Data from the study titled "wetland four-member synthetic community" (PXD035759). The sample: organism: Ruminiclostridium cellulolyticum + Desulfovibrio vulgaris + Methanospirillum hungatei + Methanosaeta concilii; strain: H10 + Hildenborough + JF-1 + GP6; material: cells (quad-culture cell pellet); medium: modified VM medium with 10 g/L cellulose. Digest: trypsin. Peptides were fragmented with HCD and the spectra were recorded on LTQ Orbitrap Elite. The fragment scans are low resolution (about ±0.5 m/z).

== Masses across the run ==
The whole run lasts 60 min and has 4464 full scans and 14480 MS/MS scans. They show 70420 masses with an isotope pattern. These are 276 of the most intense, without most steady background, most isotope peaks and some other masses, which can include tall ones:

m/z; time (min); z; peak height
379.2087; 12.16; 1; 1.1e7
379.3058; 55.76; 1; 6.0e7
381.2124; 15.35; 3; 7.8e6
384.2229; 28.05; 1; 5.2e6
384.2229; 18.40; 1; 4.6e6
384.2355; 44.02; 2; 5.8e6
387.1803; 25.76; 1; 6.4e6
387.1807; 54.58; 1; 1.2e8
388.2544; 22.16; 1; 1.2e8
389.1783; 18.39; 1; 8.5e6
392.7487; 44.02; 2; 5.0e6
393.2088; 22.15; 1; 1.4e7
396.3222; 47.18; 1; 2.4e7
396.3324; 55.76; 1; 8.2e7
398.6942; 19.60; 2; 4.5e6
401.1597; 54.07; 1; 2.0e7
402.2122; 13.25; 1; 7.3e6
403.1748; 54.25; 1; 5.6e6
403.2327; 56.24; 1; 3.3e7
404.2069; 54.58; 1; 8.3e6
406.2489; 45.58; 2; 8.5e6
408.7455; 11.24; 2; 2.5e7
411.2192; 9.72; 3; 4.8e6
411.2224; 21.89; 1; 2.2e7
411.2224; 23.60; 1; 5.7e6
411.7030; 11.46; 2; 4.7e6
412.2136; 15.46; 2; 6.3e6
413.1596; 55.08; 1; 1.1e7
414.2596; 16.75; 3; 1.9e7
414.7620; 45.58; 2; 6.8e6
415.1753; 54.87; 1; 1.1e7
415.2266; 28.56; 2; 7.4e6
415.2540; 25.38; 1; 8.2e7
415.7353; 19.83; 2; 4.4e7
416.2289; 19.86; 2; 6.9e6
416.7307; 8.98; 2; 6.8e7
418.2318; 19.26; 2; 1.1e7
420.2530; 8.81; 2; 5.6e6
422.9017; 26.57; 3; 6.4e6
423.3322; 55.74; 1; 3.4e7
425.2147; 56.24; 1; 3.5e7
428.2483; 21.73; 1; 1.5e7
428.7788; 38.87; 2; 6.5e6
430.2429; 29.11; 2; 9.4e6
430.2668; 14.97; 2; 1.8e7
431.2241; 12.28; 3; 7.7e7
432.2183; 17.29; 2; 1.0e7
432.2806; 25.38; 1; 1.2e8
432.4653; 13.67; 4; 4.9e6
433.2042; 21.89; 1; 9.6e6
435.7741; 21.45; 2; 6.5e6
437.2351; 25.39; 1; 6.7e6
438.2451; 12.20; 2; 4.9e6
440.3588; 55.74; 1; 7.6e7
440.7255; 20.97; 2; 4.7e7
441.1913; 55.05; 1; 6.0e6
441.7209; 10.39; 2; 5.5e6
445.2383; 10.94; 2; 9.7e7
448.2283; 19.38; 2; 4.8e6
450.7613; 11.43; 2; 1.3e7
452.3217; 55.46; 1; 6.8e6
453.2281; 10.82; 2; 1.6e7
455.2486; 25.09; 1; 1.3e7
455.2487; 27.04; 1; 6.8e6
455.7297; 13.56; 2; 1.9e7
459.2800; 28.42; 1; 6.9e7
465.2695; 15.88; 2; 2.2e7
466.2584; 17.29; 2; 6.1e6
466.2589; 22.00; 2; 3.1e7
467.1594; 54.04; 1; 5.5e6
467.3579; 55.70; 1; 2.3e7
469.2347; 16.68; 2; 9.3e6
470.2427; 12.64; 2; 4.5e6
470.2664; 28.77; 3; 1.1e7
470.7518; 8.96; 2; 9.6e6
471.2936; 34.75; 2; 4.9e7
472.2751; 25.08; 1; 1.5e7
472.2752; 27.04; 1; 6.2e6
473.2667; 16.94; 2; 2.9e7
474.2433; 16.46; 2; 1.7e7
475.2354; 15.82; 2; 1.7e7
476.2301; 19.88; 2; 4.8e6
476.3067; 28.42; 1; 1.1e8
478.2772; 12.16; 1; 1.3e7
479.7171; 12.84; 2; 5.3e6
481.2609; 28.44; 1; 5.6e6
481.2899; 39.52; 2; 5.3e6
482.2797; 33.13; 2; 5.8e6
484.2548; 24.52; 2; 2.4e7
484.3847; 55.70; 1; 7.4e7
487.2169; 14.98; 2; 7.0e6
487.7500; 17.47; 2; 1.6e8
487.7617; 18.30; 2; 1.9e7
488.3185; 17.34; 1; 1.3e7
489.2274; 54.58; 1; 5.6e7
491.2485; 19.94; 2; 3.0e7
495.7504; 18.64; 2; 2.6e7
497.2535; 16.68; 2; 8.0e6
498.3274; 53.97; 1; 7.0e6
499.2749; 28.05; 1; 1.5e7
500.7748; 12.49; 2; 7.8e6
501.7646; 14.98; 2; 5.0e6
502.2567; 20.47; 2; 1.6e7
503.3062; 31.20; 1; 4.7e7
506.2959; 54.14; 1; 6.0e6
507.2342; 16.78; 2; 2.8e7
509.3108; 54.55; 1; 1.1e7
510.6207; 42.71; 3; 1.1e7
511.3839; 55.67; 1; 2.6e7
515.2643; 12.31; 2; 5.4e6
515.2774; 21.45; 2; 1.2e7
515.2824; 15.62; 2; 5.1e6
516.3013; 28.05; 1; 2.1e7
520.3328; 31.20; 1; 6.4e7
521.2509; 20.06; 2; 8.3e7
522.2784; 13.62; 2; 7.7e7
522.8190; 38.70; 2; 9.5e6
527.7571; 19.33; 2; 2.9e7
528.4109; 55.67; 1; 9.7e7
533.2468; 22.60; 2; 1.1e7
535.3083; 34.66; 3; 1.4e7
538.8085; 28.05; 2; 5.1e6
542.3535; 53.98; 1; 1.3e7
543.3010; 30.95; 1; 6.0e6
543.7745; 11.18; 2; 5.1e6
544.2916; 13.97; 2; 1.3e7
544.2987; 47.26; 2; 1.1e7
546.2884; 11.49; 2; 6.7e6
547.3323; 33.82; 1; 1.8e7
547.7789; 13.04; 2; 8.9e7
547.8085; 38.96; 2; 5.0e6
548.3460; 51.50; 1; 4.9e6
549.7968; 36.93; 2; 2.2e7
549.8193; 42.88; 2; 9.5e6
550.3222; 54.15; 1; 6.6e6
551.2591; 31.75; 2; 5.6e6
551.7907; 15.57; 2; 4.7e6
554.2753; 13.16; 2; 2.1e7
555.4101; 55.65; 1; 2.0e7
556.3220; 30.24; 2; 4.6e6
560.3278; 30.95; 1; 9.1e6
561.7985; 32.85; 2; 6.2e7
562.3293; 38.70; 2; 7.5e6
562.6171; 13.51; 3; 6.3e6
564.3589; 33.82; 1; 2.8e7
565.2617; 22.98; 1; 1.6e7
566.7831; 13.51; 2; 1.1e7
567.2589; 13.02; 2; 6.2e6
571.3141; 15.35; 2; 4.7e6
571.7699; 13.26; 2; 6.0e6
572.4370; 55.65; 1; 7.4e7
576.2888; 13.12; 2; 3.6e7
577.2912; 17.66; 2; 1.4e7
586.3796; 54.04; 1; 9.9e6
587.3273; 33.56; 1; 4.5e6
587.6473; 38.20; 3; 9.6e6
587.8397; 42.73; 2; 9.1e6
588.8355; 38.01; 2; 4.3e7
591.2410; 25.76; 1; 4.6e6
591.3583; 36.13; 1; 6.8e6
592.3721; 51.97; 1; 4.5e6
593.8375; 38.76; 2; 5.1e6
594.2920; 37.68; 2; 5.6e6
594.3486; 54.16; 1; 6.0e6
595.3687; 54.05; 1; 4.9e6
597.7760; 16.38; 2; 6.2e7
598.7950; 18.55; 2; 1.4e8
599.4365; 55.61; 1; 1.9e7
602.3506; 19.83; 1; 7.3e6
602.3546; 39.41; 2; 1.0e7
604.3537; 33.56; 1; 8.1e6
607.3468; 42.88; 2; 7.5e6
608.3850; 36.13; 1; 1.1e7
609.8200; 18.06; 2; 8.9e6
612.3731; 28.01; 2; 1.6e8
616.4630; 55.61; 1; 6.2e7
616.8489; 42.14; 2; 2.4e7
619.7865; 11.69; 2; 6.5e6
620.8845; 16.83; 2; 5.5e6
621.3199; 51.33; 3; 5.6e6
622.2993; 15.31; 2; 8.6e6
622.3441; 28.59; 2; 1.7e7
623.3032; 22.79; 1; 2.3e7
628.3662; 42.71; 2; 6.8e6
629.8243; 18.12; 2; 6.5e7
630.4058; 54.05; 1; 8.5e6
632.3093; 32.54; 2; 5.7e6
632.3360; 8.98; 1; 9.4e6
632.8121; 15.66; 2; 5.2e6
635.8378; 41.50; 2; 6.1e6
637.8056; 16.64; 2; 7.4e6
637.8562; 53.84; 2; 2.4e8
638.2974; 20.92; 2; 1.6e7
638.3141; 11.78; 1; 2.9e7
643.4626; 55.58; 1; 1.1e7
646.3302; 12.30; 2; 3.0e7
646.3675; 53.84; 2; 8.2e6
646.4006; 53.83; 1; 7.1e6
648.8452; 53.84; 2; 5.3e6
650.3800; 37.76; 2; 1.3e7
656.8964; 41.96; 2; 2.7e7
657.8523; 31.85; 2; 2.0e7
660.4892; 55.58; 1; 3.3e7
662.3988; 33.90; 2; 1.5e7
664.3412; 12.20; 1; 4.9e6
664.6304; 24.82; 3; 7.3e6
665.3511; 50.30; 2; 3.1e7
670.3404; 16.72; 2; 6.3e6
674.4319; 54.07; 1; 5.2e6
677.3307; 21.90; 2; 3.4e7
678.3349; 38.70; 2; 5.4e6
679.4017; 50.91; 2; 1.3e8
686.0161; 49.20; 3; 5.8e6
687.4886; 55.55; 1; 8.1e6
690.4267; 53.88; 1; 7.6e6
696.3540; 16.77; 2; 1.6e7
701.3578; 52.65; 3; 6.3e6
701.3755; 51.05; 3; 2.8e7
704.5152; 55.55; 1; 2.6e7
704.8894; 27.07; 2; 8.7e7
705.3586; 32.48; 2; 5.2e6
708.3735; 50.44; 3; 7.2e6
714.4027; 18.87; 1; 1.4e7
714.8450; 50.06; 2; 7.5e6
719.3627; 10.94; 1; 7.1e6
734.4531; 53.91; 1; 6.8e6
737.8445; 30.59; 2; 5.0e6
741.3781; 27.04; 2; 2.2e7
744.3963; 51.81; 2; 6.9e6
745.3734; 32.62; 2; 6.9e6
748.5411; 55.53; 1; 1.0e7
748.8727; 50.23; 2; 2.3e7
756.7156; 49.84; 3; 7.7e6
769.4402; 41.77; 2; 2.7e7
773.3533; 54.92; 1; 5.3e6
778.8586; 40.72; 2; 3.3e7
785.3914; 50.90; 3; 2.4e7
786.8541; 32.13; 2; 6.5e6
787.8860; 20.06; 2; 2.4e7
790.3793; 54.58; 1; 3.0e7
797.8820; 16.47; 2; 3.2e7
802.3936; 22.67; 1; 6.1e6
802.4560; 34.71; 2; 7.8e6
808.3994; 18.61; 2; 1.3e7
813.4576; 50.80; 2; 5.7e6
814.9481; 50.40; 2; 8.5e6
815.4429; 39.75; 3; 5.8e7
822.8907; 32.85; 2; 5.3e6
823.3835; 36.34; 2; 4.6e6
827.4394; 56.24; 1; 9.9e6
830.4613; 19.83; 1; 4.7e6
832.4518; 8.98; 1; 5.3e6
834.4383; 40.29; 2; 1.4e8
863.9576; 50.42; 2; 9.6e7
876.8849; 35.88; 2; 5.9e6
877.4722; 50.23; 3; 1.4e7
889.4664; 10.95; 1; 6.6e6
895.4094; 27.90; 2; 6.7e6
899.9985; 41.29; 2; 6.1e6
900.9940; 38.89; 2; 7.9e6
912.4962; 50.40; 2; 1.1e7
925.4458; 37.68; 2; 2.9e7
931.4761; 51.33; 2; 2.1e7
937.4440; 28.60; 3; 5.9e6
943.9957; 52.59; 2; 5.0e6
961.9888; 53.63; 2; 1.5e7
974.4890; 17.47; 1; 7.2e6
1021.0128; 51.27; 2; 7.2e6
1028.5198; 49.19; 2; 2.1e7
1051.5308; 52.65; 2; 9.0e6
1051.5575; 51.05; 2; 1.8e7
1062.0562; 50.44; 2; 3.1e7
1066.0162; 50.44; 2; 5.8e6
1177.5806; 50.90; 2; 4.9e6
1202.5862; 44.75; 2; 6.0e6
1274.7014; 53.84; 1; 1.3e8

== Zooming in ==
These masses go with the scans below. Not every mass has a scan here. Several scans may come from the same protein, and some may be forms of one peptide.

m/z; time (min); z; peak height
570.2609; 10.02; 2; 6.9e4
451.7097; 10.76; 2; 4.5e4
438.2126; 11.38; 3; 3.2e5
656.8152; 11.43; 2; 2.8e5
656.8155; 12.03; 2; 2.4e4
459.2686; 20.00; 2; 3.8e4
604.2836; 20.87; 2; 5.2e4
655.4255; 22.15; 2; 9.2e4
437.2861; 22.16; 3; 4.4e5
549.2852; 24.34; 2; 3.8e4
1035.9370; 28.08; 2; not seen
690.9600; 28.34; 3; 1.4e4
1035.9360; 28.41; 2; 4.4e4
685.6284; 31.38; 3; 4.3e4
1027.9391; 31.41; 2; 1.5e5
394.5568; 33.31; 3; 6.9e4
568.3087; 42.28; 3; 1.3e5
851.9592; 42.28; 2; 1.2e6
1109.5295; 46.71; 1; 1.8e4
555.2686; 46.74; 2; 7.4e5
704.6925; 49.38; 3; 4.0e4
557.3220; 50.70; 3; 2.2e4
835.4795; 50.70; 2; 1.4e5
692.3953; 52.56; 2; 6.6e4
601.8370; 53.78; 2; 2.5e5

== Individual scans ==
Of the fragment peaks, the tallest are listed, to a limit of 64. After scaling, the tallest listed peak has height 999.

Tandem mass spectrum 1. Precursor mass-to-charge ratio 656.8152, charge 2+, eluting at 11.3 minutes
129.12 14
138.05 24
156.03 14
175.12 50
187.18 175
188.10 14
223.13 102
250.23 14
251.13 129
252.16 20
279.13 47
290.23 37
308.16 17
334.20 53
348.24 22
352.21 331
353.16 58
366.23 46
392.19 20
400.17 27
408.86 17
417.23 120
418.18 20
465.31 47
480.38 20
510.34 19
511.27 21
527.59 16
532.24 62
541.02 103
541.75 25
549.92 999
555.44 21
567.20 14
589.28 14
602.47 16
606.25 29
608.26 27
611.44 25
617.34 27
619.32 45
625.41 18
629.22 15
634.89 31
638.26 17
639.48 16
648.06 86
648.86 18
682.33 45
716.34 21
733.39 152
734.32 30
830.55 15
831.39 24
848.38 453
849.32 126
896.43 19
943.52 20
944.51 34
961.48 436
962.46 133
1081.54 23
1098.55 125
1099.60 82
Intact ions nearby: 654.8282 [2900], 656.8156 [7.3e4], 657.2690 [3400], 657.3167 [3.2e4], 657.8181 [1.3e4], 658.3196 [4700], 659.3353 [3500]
Leading candidate: TIHLDNSDQNR 99%
Fragment ions: 175.12 = y1, 417.23 = y3, 532.24 = y4, 619.32 = y5, 733.39 = y6, 848.38 = y7, 961.48 = y8, 1098.55 = y9, 549.92 = y9^2+, 606.25 = y10^2+, 352.21 = b3, 465.31 = b4, 896.43 = b8, 400.17 = y3-17, 716.34 = y6-17, 831.39 = y7-17, 944.51 = y8-17, 1081.54 = y9-17, 541.02 = y9-18^2+, 334.20 = b3-18, 187.18 = a2, 648.06 = p-18^2+, 353.16 = b3 13C, 418.18 = y3 13C, 734.32 = y6 13C, 849.32 = y7 13C, 962.46 = y8 13C, 1099.60 = y9 13C

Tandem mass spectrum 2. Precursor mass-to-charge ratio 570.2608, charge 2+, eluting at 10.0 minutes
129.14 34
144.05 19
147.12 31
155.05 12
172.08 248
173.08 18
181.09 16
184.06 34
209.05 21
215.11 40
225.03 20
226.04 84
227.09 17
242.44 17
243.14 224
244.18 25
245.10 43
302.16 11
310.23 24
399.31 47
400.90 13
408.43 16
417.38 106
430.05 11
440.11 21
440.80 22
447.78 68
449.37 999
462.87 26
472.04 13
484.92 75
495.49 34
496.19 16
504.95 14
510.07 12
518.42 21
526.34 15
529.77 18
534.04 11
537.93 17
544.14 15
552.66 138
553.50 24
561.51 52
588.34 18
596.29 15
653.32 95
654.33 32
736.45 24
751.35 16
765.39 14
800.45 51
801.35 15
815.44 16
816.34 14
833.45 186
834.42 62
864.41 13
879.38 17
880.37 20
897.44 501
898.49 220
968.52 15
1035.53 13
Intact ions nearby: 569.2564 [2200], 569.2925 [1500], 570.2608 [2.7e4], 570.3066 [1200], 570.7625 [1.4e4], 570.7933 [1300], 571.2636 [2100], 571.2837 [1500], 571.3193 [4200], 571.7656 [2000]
Leading candidate: NGAPM(ox)GTGQYK 99%
Fragment ions: 147.12 = y1, 310.23 = y2, 653.32 = y6, 800.45 = y7, 897.44 = y8, 449.37 = y8^2+, 484.92 = y9^2+, 172.08 = b2, 243.14 = b3, 129.14 = y1-18, 225.03 = b3-18, 226.04 = b3-17, 215.11 = a3, 561.51 = p-18^2+, 654.33 = y6 13C, 801.35 = y7 13C, 898.49 = y8 13C

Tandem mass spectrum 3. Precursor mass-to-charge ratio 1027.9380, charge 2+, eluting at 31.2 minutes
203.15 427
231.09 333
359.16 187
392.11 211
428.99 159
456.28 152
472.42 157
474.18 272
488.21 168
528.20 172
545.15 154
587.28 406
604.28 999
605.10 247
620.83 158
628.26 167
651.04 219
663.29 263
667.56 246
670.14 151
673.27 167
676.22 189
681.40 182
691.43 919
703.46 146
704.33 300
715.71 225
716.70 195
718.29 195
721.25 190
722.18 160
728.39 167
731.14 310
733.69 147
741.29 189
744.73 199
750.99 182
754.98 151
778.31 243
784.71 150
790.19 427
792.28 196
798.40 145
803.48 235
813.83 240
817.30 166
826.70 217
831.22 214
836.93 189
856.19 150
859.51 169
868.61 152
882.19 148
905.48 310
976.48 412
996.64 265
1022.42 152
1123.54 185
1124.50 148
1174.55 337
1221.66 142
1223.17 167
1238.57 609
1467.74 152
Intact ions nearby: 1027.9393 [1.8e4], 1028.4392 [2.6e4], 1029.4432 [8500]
Leading candidate: VMAGETDIDM(ox)ADVSPDNMK 99%
Fragment ions: 392.11 = y3, 604.28 = y5, 691.43 = y6, 905.48 = y8, 976.48 = y9, 1123.54 = y10, 1238.57 = y11, 231.09 = b2, 359.16 = b4, 488.21 = b5, 704.33 = b7, 817.30 = b8, 587.28 = y5-17, 203.15 = a2, 605.10 = y5 13C, 1124.50 = y10 13C

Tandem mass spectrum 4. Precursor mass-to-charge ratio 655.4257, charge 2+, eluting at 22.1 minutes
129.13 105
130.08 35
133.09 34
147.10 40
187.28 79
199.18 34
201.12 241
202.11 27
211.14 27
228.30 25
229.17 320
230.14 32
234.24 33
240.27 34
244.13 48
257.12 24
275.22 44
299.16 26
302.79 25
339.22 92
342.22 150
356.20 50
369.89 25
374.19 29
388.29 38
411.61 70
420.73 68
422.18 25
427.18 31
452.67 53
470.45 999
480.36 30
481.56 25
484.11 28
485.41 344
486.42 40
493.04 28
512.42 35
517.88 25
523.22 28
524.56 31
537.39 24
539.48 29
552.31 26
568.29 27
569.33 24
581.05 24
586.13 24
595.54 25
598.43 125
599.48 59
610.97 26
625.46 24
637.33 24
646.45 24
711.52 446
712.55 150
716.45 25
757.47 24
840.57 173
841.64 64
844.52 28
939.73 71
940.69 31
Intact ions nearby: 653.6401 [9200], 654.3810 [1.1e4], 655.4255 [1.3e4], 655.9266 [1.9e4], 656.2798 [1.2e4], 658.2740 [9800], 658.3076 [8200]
Leading candidate: IIDKKLLPIEK 95%
Fragment ions: 147.10 = y1, 840.57 = y7, 342.22 = b3, 470.45 = b4, 598.43 = b5, 711.52 = b6, 129.13 = y1-18, 199.18 = a2, 841.64 = y7 13C

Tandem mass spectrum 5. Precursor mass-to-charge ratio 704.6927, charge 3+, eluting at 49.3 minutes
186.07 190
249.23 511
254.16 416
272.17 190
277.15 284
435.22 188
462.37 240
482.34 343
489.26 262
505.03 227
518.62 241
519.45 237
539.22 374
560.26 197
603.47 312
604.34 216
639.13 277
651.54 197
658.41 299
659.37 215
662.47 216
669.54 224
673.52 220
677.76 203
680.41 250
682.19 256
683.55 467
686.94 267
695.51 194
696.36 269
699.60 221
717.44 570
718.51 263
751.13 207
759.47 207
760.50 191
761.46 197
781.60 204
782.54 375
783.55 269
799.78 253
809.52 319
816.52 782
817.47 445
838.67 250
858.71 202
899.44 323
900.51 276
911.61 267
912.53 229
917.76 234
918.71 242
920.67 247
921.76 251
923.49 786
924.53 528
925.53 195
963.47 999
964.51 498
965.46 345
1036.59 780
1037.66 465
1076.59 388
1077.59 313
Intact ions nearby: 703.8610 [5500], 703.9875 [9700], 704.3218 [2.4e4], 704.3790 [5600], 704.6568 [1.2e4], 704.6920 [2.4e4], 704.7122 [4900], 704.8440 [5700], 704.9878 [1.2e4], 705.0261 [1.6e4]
Leading candidate: KYSTTVENLLM(ox)VNNLNDK 99%
Fragment ions: 489.26 = y4, 603.47 = y5, 717.44 = y6, 816.52 = y7, 963.47 = y8, 482.34 = y8^2+, 1076.59 = y9, 539.22 = y9^2+, 680.41 = b6, 809.52 = b7, 923.49 = b8, 1036.59 = b9, 662.47 = b6-18, 462.37 = b8^2+ or b4-18, 718.51 = y6 13C, 817.47 = y7 13C, 924.53 = b8 13C, 964.51 = y8 13C, 1037.66 = b9 13C, 1077.59 = y9 13C

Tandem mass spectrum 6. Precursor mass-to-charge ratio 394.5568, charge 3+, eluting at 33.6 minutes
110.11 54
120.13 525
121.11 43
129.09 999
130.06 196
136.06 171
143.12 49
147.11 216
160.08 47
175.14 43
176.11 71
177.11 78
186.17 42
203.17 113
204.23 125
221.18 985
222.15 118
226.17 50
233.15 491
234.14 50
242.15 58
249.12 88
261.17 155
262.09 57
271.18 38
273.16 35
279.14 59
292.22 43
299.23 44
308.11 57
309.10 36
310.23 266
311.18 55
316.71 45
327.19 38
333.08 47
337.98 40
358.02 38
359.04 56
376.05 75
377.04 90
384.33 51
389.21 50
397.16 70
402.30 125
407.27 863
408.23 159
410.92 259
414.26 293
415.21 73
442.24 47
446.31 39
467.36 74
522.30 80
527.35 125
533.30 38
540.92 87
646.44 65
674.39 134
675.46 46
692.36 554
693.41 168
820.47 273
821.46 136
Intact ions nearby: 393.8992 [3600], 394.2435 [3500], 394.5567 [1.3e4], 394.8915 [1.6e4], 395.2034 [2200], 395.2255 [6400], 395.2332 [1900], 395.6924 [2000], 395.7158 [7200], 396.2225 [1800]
Leading candidate: TFIKGLDPYK 99%
Fragment ions: 147.11 = y1, 310.23 = y2, 407.27 = y3, 204.23 = y3^2+, 522.30 = y4, 692.36 = y6, 820.47 = y7, 410.92 = y7^2+, 467.36 = y8^2+, 540.92 = y9^2+, 249.12 = b2, 129.09 = y1-18, 292.22 = y2-18, 674.39 = y6-18, 221.18 = a2, 120.13 = F immonium, 136.06 = Y immonium, 408.23 = y3 13C, 675.46 = y6-18 13C, 693.41 = y6 13C, 821.46 = y7 13C

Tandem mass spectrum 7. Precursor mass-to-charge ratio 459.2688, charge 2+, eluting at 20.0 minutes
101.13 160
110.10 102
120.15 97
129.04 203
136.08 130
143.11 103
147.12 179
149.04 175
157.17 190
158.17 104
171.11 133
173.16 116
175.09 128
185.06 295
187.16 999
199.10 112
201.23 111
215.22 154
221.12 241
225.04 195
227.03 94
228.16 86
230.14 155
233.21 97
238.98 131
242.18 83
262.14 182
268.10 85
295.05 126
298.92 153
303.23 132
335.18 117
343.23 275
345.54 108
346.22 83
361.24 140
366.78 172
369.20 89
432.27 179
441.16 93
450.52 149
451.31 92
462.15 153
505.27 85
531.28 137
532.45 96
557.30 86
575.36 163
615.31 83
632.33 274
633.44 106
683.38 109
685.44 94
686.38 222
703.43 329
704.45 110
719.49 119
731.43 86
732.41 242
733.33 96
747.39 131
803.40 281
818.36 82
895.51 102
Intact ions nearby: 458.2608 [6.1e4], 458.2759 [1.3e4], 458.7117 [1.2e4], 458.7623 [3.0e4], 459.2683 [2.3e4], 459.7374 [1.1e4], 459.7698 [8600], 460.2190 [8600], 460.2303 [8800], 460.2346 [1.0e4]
Leading candidate: TLQITVDK 95%
Fragment ions: 147.12 = y1, 262.14 = y2, 361.24 = y3, 462.15 = y4, 575.36 = y5, 703.43 = y6, 215.22 = b2, 343.23 = b3, 557.30 = b5, 685.44 = y6-18, 686.38 = y6-17, 187.16 = a2, 450.52 = p-18^2+, 704.45 = y6 13C

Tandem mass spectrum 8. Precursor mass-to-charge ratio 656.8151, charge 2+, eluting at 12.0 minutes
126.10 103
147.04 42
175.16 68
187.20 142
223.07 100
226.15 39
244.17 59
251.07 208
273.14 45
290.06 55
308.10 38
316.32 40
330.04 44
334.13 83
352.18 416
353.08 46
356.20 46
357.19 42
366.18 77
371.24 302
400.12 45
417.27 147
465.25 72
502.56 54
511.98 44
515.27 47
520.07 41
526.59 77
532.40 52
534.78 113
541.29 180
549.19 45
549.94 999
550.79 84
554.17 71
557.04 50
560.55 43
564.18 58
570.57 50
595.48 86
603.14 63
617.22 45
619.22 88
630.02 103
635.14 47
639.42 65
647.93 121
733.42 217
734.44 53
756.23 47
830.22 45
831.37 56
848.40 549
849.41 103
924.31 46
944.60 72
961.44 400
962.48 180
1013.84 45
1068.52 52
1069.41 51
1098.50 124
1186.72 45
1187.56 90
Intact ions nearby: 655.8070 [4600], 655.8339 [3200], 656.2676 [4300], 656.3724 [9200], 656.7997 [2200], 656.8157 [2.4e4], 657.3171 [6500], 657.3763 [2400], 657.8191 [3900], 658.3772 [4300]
The same precursor as scan 1. Shared peaks include scan 1's y3, y4, y5, y6, y7, y8, y9 and y9^2+.
Leading candidate: TIHLDNSDQNR 99%
Fragment ions: 175.16 = y1, 417.27 = y3, 532.40 = y4, 619.22 = y5, 733.42 = y6, 848.40 = y7, 961.44 = y8, 1098.50 = y9, 549.94 = y9^2+, 352.18 = b3, 465.25 = b4, 400.12 = y3-17, 515.27 = y4-17, 831.37 = y7-17, 334.13 = b3-18, 187.20 = a2, 647.93 = p-18^2+, 353.08 = b3 13C, 734.44 = y6 13C, 849.41 = y7 13C, 962.48 = y8 13C

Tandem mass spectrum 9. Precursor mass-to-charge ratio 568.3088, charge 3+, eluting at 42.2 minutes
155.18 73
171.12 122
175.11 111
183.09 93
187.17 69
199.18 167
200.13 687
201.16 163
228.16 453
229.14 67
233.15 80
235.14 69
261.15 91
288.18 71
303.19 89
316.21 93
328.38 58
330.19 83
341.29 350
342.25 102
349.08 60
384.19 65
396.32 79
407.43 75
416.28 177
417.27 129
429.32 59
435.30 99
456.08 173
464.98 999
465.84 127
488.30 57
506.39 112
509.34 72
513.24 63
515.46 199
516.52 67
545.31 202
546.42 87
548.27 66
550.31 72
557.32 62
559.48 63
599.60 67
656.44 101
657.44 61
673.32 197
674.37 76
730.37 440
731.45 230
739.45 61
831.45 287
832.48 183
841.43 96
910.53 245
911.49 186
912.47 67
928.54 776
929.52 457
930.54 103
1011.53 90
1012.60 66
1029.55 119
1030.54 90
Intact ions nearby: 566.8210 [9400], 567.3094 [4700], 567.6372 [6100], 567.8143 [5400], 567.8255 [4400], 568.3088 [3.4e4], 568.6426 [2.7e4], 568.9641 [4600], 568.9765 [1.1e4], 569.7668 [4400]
Leading candidate: NLIFSVTPTGQELQR 99%
Fragment ions: 175.11 = y1, 303.19 = y2, 416.28 = y3, 545.31 = y4, 673.32 = y5, 730.37 = y6, 831.45 = y7, 928.54 = y8, 464.98 = y8^2+, 1029.55 = y9, 515.46 = y9^2+, 228.16 = b2, 341.29 = b3, 488.30 = b4, 910.53 = y8-18, 1011.53 = y9-18, 506.39 = y9-18^2+, 557.32 = b5-18, 200.13 = a2, 656.44 = b6-18 or y5-17, 546.42 = y4 13C, 731.45 = y6 13C, 832.48 = y7 13C, 929.52 = y8 13C

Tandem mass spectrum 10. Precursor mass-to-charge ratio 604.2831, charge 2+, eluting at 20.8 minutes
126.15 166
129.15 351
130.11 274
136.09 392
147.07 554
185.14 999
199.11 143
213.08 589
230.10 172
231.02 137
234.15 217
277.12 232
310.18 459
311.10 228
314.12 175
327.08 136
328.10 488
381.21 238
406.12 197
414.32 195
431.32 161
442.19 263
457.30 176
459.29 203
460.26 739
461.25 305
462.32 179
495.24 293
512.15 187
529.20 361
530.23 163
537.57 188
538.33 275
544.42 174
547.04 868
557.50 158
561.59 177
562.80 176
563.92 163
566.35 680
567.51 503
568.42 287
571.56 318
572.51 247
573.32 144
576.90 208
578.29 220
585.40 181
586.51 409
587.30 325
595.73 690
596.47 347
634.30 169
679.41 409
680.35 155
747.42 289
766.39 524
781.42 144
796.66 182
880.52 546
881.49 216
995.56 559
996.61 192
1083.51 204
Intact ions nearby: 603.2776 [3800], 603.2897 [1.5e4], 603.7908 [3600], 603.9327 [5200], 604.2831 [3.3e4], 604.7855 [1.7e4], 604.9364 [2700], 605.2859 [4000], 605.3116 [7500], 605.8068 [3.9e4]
Leading candidate: DPDNSLANAYK 99%
Fragment ions: 147.07 = y1, 310.18 = y2, 381.21 = y3, 495.24 = y4, 566.35 = y5, 679.41 = y6, 766.39 = y7, 880.52 = y8, 995.56 = y9, 547.04 = y10^2+, 213.08 = b2, 328.10 = b3, 442.19 = b4, 529.20 = b5, 129.15 = y1-18, 512.15 = b5-17, 185.14 = a2, 136.09 = Y immonium, 530.23 = b5 13C, 680.35 = y6 13C, 881.49 = y8 13C, 996.61 = y9 13C

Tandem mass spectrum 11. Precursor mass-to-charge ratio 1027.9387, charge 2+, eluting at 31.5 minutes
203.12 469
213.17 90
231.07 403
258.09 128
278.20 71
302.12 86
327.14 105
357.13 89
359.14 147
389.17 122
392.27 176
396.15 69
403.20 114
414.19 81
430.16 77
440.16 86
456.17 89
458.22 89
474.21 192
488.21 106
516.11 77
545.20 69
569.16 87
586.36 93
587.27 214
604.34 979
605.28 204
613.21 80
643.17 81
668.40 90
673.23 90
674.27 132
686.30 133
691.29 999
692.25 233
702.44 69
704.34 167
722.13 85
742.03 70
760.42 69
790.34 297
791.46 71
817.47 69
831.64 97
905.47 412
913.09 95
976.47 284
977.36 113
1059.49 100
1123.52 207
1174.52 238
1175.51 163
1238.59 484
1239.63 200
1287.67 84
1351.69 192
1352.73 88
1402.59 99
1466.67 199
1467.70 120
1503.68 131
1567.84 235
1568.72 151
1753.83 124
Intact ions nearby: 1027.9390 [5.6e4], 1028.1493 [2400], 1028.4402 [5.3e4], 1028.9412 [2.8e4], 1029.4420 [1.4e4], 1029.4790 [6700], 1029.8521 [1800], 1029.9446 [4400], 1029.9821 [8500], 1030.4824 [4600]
The same precursor as scan 3 and at about the same time. The peaks in common include that scan's b8, y3, y5, y6, y8, y9, y10 and y11.
Leading candidate: VMAGETDIDM(ox)ADVSPDNMK 99%
Fragment ions: 278.20 = y2, 392.27 = y3, 604.34 = y5, 691.29 = y6, 790.34 = y7, 905.47 = y8, 976.47 = y9, 1123.52 = y10, 1238.59 = y11, 1351.69 = y12, 1466.67 = y13, 1567.84 = y14, 1753.83 = y16, 913.09 = y17^2+, 231.07 = b2, 302.12 = b3, 359.14 = b4, 488.21 = b5, 704.34 = b7, 817.47 = b8, 586.36 = y5-18, 587.27 = y5-17, 674.27 = y6-17, 213.17 = b2-18, 686.30 = b7-18, 203.12 = a2, 605.28 = y5 13C, 692.25 = y6 13C, 791.46 = y7 13C, 977.36 = y9 13C, 1239.63 = y11 13C, 1352.73 = y12 13C, 1467.70 = y13 13C, 1568.72 = y14 13C

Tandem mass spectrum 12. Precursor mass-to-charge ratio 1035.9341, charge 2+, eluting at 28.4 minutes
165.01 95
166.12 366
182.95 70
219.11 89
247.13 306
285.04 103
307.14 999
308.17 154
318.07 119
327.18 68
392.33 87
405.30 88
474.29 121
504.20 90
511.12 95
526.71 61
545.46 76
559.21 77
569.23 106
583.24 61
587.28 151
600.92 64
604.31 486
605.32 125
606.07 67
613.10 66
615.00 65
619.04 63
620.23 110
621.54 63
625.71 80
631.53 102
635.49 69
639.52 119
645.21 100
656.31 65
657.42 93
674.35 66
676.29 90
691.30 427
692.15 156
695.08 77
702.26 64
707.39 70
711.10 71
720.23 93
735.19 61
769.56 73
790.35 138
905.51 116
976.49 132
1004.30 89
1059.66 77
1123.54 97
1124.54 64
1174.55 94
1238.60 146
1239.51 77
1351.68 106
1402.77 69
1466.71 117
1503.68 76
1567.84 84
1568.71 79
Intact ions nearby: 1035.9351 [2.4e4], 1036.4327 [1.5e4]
Compared with scan 11, the neutral mass is about 15.99 Da heavier. Shared peaks include scan 11's y7, y8, y9, y10, y11, y12, y13 and y14. Moved by the same mass: that scan's b2 to 247.13, b3 to 318.07, b5 to 504.20, b7 to 720.23.
Leading candidate: VM(ox)AGETDIDM(ox)ADVSPDNMK 99%
Fragment ions: 392.33 = y3, 604.31 = y5, 691.30 = y6, 790.35 = y7, 905.51 = y8, 976.49 = y9, 1123.54 = y10, 1238.60 = y11, 1351.68 = y12, 676.29 = y12^2+, 1466.71 = y13, 1567.84 = y14, 247.13 = b2, 318.07 = b3, 504.20 = b5, 605.32 = b6, 720.23 = b7, 674.35 = y6-17, 702.26 = b7-18, 219.11 = a2, 587.28 = b6-18 or y5-17, 692.15 = y6 13C, 1124.54 = y10 13C, 1239.51 = y11 13C, 1568.71 = y14 13C

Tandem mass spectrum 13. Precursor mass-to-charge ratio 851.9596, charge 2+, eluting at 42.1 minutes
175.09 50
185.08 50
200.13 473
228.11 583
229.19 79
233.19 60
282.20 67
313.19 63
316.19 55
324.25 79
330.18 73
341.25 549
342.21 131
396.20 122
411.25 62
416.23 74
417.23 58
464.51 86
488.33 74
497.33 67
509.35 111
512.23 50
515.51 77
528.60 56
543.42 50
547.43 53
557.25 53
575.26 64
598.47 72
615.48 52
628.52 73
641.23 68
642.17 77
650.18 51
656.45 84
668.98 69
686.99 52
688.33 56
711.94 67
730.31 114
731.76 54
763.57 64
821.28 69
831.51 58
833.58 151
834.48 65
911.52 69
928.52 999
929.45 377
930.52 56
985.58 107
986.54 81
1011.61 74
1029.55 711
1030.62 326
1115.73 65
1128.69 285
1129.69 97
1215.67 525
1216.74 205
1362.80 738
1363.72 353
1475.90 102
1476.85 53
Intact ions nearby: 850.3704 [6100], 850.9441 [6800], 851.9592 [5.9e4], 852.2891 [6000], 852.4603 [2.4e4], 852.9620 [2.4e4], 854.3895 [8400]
Same neutral mass as scan 9, at another charge and at about the same time. Recurring here: scan 9's b3, b4, y1, y6, y7, y8, y9 and y9^2+.
Leading candidate: NLIFSVTPTGQELQR 99%
Fragment ions: 175.09 = y1, 730.31 = y6, 831.51 = y7, 928.52 = y8, 1029.55 = y9, 515.51 = y9^2+, 1128.69 = y10, 1215.67 = y11, 1362.80 = y12, 1475.90 = y13, 228.11 = b2, 341.25 = b3, 488.33 = b4, 575.26 = b5, 911.52 = y8-17, 1011.61 = y9-18, 324.25 = b3-17, 557.25 = b5-18, 656.45 = b6-18, 200.13 = a2, 313.19 = a3, 547.43 = a5, 929.45 = y8 13C, 1129.69 = y10 13C, 1216.74 = y11 13C, 1363.72 = y12 13C, 1476.85 = y13 13C

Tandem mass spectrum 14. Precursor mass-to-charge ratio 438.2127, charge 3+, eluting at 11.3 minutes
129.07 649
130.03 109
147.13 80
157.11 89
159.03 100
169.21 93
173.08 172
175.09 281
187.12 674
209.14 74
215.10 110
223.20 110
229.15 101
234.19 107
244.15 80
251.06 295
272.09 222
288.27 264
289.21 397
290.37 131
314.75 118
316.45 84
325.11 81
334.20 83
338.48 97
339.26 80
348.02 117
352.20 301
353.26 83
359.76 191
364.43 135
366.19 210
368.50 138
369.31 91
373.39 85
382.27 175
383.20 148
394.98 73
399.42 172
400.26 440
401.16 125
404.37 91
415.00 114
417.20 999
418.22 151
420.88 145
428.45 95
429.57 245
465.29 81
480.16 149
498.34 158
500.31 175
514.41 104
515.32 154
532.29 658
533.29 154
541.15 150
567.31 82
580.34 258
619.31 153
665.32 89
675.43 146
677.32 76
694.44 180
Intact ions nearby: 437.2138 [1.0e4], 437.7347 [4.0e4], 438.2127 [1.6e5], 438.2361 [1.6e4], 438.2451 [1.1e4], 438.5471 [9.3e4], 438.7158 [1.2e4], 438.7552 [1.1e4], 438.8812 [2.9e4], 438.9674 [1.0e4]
Same neutral mass as scan 1, at another charge and at about the same time. Shared peaks include scan 1's b3, b4, y1, y3, y4 and y5.
Leading candidate: TIHLDNSDQNR 99%
Fragment ions: 175.09 = y1, 289.21 = y2, 417.20 = y3, 209.14 = y3^2+, 532.29 = y4, 619.31 = y5, 215.10 = b2, 352.20 = b3, 465.29 = b4, 580.34 = b5, 694.44 = b6, 157.11 = y1-18, 400.26 = y3-17, 334.20 = b3-18, 677.32 = b6-17, 187.12 = a2, 353.26 = b3 13C, 401.16 = y3-17 13C, 418.22 = y3 13C, 533.29 = y4 13C

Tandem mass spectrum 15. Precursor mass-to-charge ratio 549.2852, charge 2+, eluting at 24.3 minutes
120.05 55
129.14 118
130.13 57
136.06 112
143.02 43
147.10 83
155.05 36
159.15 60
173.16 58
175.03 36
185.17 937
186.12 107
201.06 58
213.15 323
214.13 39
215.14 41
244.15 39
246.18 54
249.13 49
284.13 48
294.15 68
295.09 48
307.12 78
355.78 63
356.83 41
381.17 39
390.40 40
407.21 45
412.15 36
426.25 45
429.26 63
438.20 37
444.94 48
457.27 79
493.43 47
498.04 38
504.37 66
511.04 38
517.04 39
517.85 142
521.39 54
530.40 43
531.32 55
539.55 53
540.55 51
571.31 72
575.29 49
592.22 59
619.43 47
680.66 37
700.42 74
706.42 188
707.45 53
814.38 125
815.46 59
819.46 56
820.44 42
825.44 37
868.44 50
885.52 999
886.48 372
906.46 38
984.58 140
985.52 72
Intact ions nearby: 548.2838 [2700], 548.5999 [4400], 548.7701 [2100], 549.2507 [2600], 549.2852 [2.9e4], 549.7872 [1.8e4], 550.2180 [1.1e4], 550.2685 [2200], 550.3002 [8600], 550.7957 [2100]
Leading candidate: LVANENYFK 99%
Fragment ions: 147.10 = y1, 294.15 = y2, 457.27 = y3, 571.31 = y4, 700.42 = y5, 814.38 = y6, 885.52 = y7, 984.58 = y8, 213.15 = b2, 284.13 = b3, 129.14 = y1-18, 868.44 = y7-17, 381.17 = b4-17, 185.17 = a2, 120.05 = F immonium, 136.06 = Y immonium, 815.46 = y6 13C, 886.48 = y7 13C, 985.52 = y8 13C

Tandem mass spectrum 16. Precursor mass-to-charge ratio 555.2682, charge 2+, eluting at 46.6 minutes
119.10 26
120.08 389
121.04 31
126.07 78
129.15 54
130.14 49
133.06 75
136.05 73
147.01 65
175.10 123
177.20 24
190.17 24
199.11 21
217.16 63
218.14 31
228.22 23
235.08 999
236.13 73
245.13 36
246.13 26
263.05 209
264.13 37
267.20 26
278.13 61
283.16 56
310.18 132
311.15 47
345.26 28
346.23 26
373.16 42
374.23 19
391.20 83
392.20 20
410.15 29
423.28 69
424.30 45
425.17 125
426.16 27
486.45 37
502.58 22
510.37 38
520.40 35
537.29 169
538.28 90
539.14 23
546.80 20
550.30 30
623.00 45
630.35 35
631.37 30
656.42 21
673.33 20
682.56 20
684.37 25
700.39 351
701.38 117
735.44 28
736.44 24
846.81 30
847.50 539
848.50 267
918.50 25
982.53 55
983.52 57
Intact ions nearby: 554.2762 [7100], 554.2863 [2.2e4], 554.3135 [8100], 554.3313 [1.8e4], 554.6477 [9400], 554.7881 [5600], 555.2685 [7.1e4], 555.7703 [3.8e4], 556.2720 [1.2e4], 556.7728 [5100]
Leading candidate: DFFYNLYK 99%
Fragment ions: 310.18 = y2, 423.28 = y3, 537.29 = y4, 700.39 = y5, 847.50 = y6, 263.05 = b2, 410.15 = b3, 129.15 = y1-18, 245.13 = b2-18, 235.08 = a2, 120.08 = F immonium, 136.05 = Y immonium, 701.38 = y5 13C, 848.50 = y6 13C

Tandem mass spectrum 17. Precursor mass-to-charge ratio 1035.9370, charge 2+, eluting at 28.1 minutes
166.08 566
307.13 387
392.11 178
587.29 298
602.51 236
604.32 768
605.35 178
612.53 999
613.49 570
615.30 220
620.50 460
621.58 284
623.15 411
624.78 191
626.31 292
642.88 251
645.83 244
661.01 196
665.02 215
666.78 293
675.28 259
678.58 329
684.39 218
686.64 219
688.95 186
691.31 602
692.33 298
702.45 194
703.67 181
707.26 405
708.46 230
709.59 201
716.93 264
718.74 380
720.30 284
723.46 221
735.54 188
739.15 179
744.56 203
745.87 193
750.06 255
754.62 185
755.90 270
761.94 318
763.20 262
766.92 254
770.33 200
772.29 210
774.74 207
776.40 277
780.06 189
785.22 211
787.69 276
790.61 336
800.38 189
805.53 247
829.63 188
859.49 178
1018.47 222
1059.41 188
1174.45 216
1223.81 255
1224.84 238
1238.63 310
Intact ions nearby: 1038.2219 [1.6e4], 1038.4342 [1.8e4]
Same precursor as scan 12 and at about the same time. Recurring here: that scan's b7, y3, y5, y6, y7 and y11.
Leading candidate: VM(ox)AGETDIDM(ox)ADVSPDNMK 90%
Fragment ions: 392.11 = y3, 604.32 = y5, 691.31 = y6, 790.61 = y7, 1238.63 = y11, 720.30 = b7, 587.29 = b6-18 or y5-17

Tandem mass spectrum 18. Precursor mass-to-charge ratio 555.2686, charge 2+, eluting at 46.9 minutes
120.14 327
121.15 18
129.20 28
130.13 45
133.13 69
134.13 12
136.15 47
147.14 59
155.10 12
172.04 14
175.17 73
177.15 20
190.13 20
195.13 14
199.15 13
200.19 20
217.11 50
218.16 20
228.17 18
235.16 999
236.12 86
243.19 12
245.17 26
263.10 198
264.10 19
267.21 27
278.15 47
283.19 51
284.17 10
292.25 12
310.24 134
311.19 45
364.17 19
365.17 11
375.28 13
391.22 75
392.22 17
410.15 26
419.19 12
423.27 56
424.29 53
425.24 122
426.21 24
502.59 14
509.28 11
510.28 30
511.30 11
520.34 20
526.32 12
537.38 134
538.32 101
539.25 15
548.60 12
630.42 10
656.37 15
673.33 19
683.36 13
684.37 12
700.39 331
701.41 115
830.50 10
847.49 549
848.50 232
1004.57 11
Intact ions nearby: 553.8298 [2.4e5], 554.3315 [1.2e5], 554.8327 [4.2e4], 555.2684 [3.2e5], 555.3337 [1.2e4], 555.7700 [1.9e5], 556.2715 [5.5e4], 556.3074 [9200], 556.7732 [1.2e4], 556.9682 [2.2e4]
The same precursor as scan 16 and at about the same time. The peaks in common include that scan's b2, b3, y2, y3, y4, y5 and y6.
Leading candidate: DFFYNLYK 99%
Fragment ions: 147.14 = y1, 310.24 = y2, 423.27 = y3, 537.38 = y4, 700.39 = y5, 847.49 = y6, 263.10 = b2, 410.15 = b3, 129.20 = y1-18, 130.13 = y1-17, 520.34 = y4-17, 245.17 = b2-18, 235.16 = a2, 120.14 = F immonium, 136.15 = Y immonium, 701.41 = y5 13C, 848.50 = y6 13C

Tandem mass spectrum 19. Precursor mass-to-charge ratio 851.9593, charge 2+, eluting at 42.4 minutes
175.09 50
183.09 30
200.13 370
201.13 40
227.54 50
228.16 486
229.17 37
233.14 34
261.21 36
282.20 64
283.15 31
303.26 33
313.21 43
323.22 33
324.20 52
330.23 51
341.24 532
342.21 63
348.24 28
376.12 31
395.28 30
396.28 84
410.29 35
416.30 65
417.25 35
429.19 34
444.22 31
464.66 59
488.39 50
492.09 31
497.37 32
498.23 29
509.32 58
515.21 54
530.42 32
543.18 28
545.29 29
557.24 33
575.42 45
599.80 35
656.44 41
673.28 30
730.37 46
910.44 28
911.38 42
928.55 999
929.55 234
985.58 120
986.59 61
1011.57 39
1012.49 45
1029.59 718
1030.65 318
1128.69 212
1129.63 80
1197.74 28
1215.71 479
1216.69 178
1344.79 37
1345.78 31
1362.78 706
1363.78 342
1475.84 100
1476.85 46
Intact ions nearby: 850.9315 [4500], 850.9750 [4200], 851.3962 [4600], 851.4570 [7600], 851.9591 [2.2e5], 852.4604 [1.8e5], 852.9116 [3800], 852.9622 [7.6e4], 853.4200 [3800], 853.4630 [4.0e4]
Same neutral mass as scan 9, at another charge and at about the same time. Shared peaks include scan 9's b4, y1, y2, y3, y4, y6, y8 and y9.
Leading candidate: NLIFSVTPTGQELQR 99%
Fragment ions: 175.09 = y1, 303.26 = y2, 416.30 = y3, 545.29 = y4, 730.37 = y6, 928.55 = y8, 1029.59 = y9, 1128.69 = y10, 1215.71 = y11, 1362.78 = y12, 1475.84 = y13, 228.16 = b2, 341.24 = b3, 488.39 = b4, 575.42 = b5, 910.44 = y8-18, 1011.57 = y9-18, 1197.74 = y11-18, 1344.79 = y12-18, 323.22 = b3-18, 324.20 = b3-17, 200.13 = a2, 313.21 = a3, 929.55 = y8 13C, 1129.63 = y10 13C, 1216.69 = y11 13C, 1363.78 = y12 13C, 1476.85 = y13 13C

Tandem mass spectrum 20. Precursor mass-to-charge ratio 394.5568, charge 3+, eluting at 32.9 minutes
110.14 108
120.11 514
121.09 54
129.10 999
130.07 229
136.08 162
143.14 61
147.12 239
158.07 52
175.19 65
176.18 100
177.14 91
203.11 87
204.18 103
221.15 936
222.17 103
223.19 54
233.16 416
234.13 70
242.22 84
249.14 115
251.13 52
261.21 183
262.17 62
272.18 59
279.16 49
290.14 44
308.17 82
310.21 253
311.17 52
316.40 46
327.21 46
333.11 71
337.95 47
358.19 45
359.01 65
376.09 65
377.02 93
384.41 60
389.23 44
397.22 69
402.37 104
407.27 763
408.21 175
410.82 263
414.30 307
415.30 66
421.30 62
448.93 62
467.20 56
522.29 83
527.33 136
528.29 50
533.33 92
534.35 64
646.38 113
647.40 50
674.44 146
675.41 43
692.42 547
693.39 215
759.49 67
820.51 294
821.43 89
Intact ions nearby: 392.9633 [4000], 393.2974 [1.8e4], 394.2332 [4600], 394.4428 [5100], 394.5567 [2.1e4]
Same precursor as scan 6. The peaks in common include that scan's y1, y2, y3, y3^2+, y4, y6, y7 and y7^2+.
Leading candidate: TFIKGLDPYK 99%
Fragment ions: 147.12 = y1, 310.21 = y2, 407.27 = y3, 204.18 = y3^2+, 522.29 = y4, 692.42 = y6, 820.51 = y7, 410.82 = y7^2+, 249.14 = b2, 129.10 = y1-18, 389.23 = y3-18, 221.15 = a2, 120.11 = F immonium, 136.08 = Y immonium, 408.21 = y3 13C, 693.39 = y6 13C, 821.43 = y7 13C

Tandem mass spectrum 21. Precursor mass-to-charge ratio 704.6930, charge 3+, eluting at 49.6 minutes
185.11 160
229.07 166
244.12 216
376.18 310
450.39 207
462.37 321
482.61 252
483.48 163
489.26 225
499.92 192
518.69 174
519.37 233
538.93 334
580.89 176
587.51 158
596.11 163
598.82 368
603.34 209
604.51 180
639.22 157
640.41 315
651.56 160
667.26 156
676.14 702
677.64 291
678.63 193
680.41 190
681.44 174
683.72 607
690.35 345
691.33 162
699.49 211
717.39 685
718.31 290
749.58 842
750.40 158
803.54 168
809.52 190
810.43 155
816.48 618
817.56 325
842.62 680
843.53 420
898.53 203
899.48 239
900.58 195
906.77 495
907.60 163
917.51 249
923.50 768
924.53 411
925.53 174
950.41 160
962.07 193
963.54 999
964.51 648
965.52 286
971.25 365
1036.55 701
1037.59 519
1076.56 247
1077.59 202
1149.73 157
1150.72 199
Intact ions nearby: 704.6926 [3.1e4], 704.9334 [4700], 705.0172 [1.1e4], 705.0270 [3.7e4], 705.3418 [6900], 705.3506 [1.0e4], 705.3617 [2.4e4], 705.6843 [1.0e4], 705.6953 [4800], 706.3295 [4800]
The same precursor as scan 5 and at about the same time. The peaks in common include scan 5's b9, y4, y5, y6, y7, y8, y9 and y9^2+.
Leading candidate: KYSTTVENLLM(ox)VNNLNDK 99%
Fragment ions: 376.18 = y3, 489.26 = y4, 603.34 = y5, 717.39 = y6, 816.48 = y7, 963.54 = y8, 1076.56 = y9, 538.93 = y9^2+, 680.41 = b6, 809.52 = b7, 923.50 = b8, 1036.55 = b9, 518.69 = b9^2+, 1149.73 = b10, 244.12 = y2-18, 803.54 = b14-18^2+, 462.37 = b8^2+ or b4-18, 718.31 = y6 13C, 817.56 = y7 13C, 924.53 = b8 13C, 964.51 = y8 13C, 1037.59 = b9 13C, 1077.59 = y9 13C

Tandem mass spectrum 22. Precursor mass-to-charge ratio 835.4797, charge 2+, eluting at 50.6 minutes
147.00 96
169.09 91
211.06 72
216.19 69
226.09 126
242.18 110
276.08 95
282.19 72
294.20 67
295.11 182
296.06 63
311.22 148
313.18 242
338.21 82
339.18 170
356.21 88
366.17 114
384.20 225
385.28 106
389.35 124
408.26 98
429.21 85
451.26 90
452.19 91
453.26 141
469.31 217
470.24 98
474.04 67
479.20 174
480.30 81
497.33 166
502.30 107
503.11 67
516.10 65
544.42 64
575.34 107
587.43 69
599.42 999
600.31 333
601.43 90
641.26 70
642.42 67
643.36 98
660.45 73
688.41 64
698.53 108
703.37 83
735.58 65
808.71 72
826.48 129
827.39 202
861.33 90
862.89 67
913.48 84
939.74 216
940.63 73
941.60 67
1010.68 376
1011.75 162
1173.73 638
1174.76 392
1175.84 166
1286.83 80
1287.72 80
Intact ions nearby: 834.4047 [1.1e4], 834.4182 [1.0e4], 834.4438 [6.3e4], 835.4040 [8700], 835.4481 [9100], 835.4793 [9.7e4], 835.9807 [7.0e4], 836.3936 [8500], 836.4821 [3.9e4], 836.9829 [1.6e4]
Leading candidate: ASGPAIYALQVPLLEK 99%
Fragment ions: 276.08 = y2, 389.35 = y3, 502.30 = y4, 599.42 = y5, 698.53 = y6, 939.74 = y8, 1010.68 = y9, 1173.73 = y10, 587.43 = y10^2+, 1286.83 = y11, 216.19 = b3, 313.18 = b4, 384.20 = b5, 497.33 = b6, 660.45 = b7, 295.11 = b4-18, 366.17 = b5-18, 479.20 = b6-18, 356.21 = a5, 469.31 = a6, 703.37 = a8, 600.31 = y5 13C, 940.63 = y8 13C, 1011.75 = y9 13C, 1174.76 = y10 13C, 1287.72 = y11 13C

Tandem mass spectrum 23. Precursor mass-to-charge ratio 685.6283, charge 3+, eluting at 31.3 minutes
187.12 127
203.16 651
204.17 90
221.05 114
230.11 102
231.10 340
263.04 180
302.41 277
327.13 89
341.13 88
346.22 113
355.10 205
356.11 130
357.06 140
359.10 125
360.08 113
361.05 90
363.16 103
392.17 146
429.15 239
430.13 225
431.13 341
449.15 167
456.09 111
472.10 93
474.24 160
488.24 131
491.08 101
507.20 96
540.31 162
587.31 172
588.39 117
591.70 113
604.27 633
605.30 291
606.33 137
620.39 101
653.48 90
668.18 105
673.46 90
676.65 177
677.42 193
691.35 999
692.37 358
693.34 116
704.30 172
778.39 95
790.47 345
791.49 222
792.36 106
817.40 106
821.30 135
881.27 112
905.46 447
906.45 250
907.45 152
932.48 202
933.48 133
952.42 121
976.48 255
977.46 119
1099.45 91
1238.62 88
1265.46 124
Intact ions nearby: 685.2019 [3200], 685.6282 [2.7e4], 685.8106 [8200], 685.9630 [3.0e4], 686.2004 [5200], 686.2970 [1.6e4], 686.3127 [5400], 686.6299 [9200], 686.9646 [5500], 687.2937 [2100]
The same neutral mass as scan 11, in a different charge state and at about the same time. Shared peaks include that scan's b8, y3, y5, y6, y7, y8, y9 and y11.
Leading candidate: VMAGETDIDM(ox)ADVSPDNMK 99%
Fragment ions: 392.17 = y3, 507.20 = y4, 604.27 = y5, 691.35 = y6, 346.22 = y6^2+, 790.47 = y7, 905.46 = y8, 976.48 = y9, 1238.62 = y11, 676.65 = y12^2+, 231.10 = b2, 488.24 = b5, 704.30 = b7, 817.40 = b8, 932.48 = b9, 540.31 = b10^2+, 1265.46 = b12, 587.31 = y5-17, 203.16 = a2, 605.30 = y5 13C, 692.37 = y6 13C, 791.49 = y7 13C, 906.45 = y8 13C, 933.48 = b9 13C, 977.46 = y9 13C

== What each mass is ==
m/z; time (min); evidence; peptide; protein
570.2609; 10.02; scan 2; NGAPM(ox)GTGQYK; Extracellular solute-binding protein family 5 (B8I2X6)
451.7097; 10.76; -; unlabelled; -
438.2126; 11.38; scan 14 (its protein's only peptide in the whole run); TIHLDNSDQNR; Regulatory protein, MerR (B8I4C5) (rests on one peptide)
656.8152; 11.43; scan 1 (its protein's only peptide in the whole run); TIHLDNSDQNR; Regulatory protein, MerR (B8I4C5) (rests on one peptide)
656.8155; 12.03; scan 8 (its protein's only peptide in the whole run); TIHLDNSDQNR; Regulatory protein, MerR (B8I4C5) (rests on one peptide)
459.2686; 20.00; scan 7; TLQITVDK; Extracellular solute-binding protein family 5 (B8I2X6)
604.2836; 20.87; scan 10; DPDNSLANAYK; Extracellular solute-binding protein family 5 (B8I2X6)
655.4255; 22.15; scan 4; IIDKKLLPIEK; Plasmid maintenance system antidote protein, XRE family (B8I007)
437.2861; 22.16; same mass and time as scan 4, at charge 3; IIDKKLLPIEK; Plasmid maintenance system antidote protein, XRE family (B8I007)
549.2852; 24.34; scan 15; LVANENYFK; Extracellular solute-binding protein family 5 (B8I2X6)
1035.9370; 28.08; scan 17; VM(ox)AGETDIDM(ox)ADVSPDNMK; Extracellular solute-binding protein family 5 (B8I2X6)
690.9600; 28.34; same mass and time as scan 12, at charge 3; VM(ox)AGETDIDM(ox)ADVSPDNMK; Extracellular solute-binding protein family 5 (B8I2X6)
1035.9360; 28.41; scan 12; VM(ox)AGETDIDM(ox)ADVSPDNMK; Extracellular solute-binding protein family 5 (B8I2X6)
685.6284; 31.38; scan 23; VMAGETDIDM(ox)ADVSPDNMK; Extracellular solute-binding protein family 5 (B8I2X6)
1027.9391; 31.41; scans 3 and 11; VMAGETDIDM(ox)ADVSPDNMK; Extracellular solute-binding protein family 5 (B8I2X6)
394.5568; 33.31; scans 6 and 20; TFIKGLDPYK; Extracellular solute-binding protein family 5 (B8I2X6)
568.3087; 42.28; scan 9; NLIFSVTPTGQELQR; Extracellular solute-binding protein family 5 (B8I2X6)
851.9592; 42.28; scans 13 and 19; NLIFSVTPTGQELQR; Extracellular solute-binding protein family 5 (B8I2X6)
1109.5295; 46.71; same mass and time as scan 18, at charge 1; DFFYNLYK; Extracellular solute-binding protein family 5 (B8I2X6)
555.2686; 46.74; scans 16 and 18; DFFYNLYK; Extracellular solute-binding protein family 5 (B8I2X6)
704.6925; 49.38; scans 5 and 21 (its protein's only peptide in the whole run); KYSTTVENLLM(ox)VNNLNDK; Peptidoglycan-binding LysM (B8I3T2) (rests on one peptide)
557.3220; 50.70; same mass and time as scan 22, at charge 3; ASGPAIYALQVPLLEK; Extracellular solute-binding protein family 5 (B8I2X6)
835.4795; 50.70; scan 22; ASGPAIYALQVPLLEK; Extracellular solute-binding protein family 5 (B8I2X6)
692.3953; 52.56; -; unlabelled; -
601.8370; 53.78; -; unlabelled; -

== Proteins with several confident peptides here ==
- Scans 2, 3, 6, 7, 9, 10, 11, 12, 13, 15, 16, 17, 18, 19, 20, 22 and 23: 9 peptides of Extracellular solute-binding protein family 5 (Ccel_1768, B8I2X6). These scans cover residues 173-182, 199-222, 241-251, 263-271, 278-311, 483-493 and 567-574 of its 579 residues.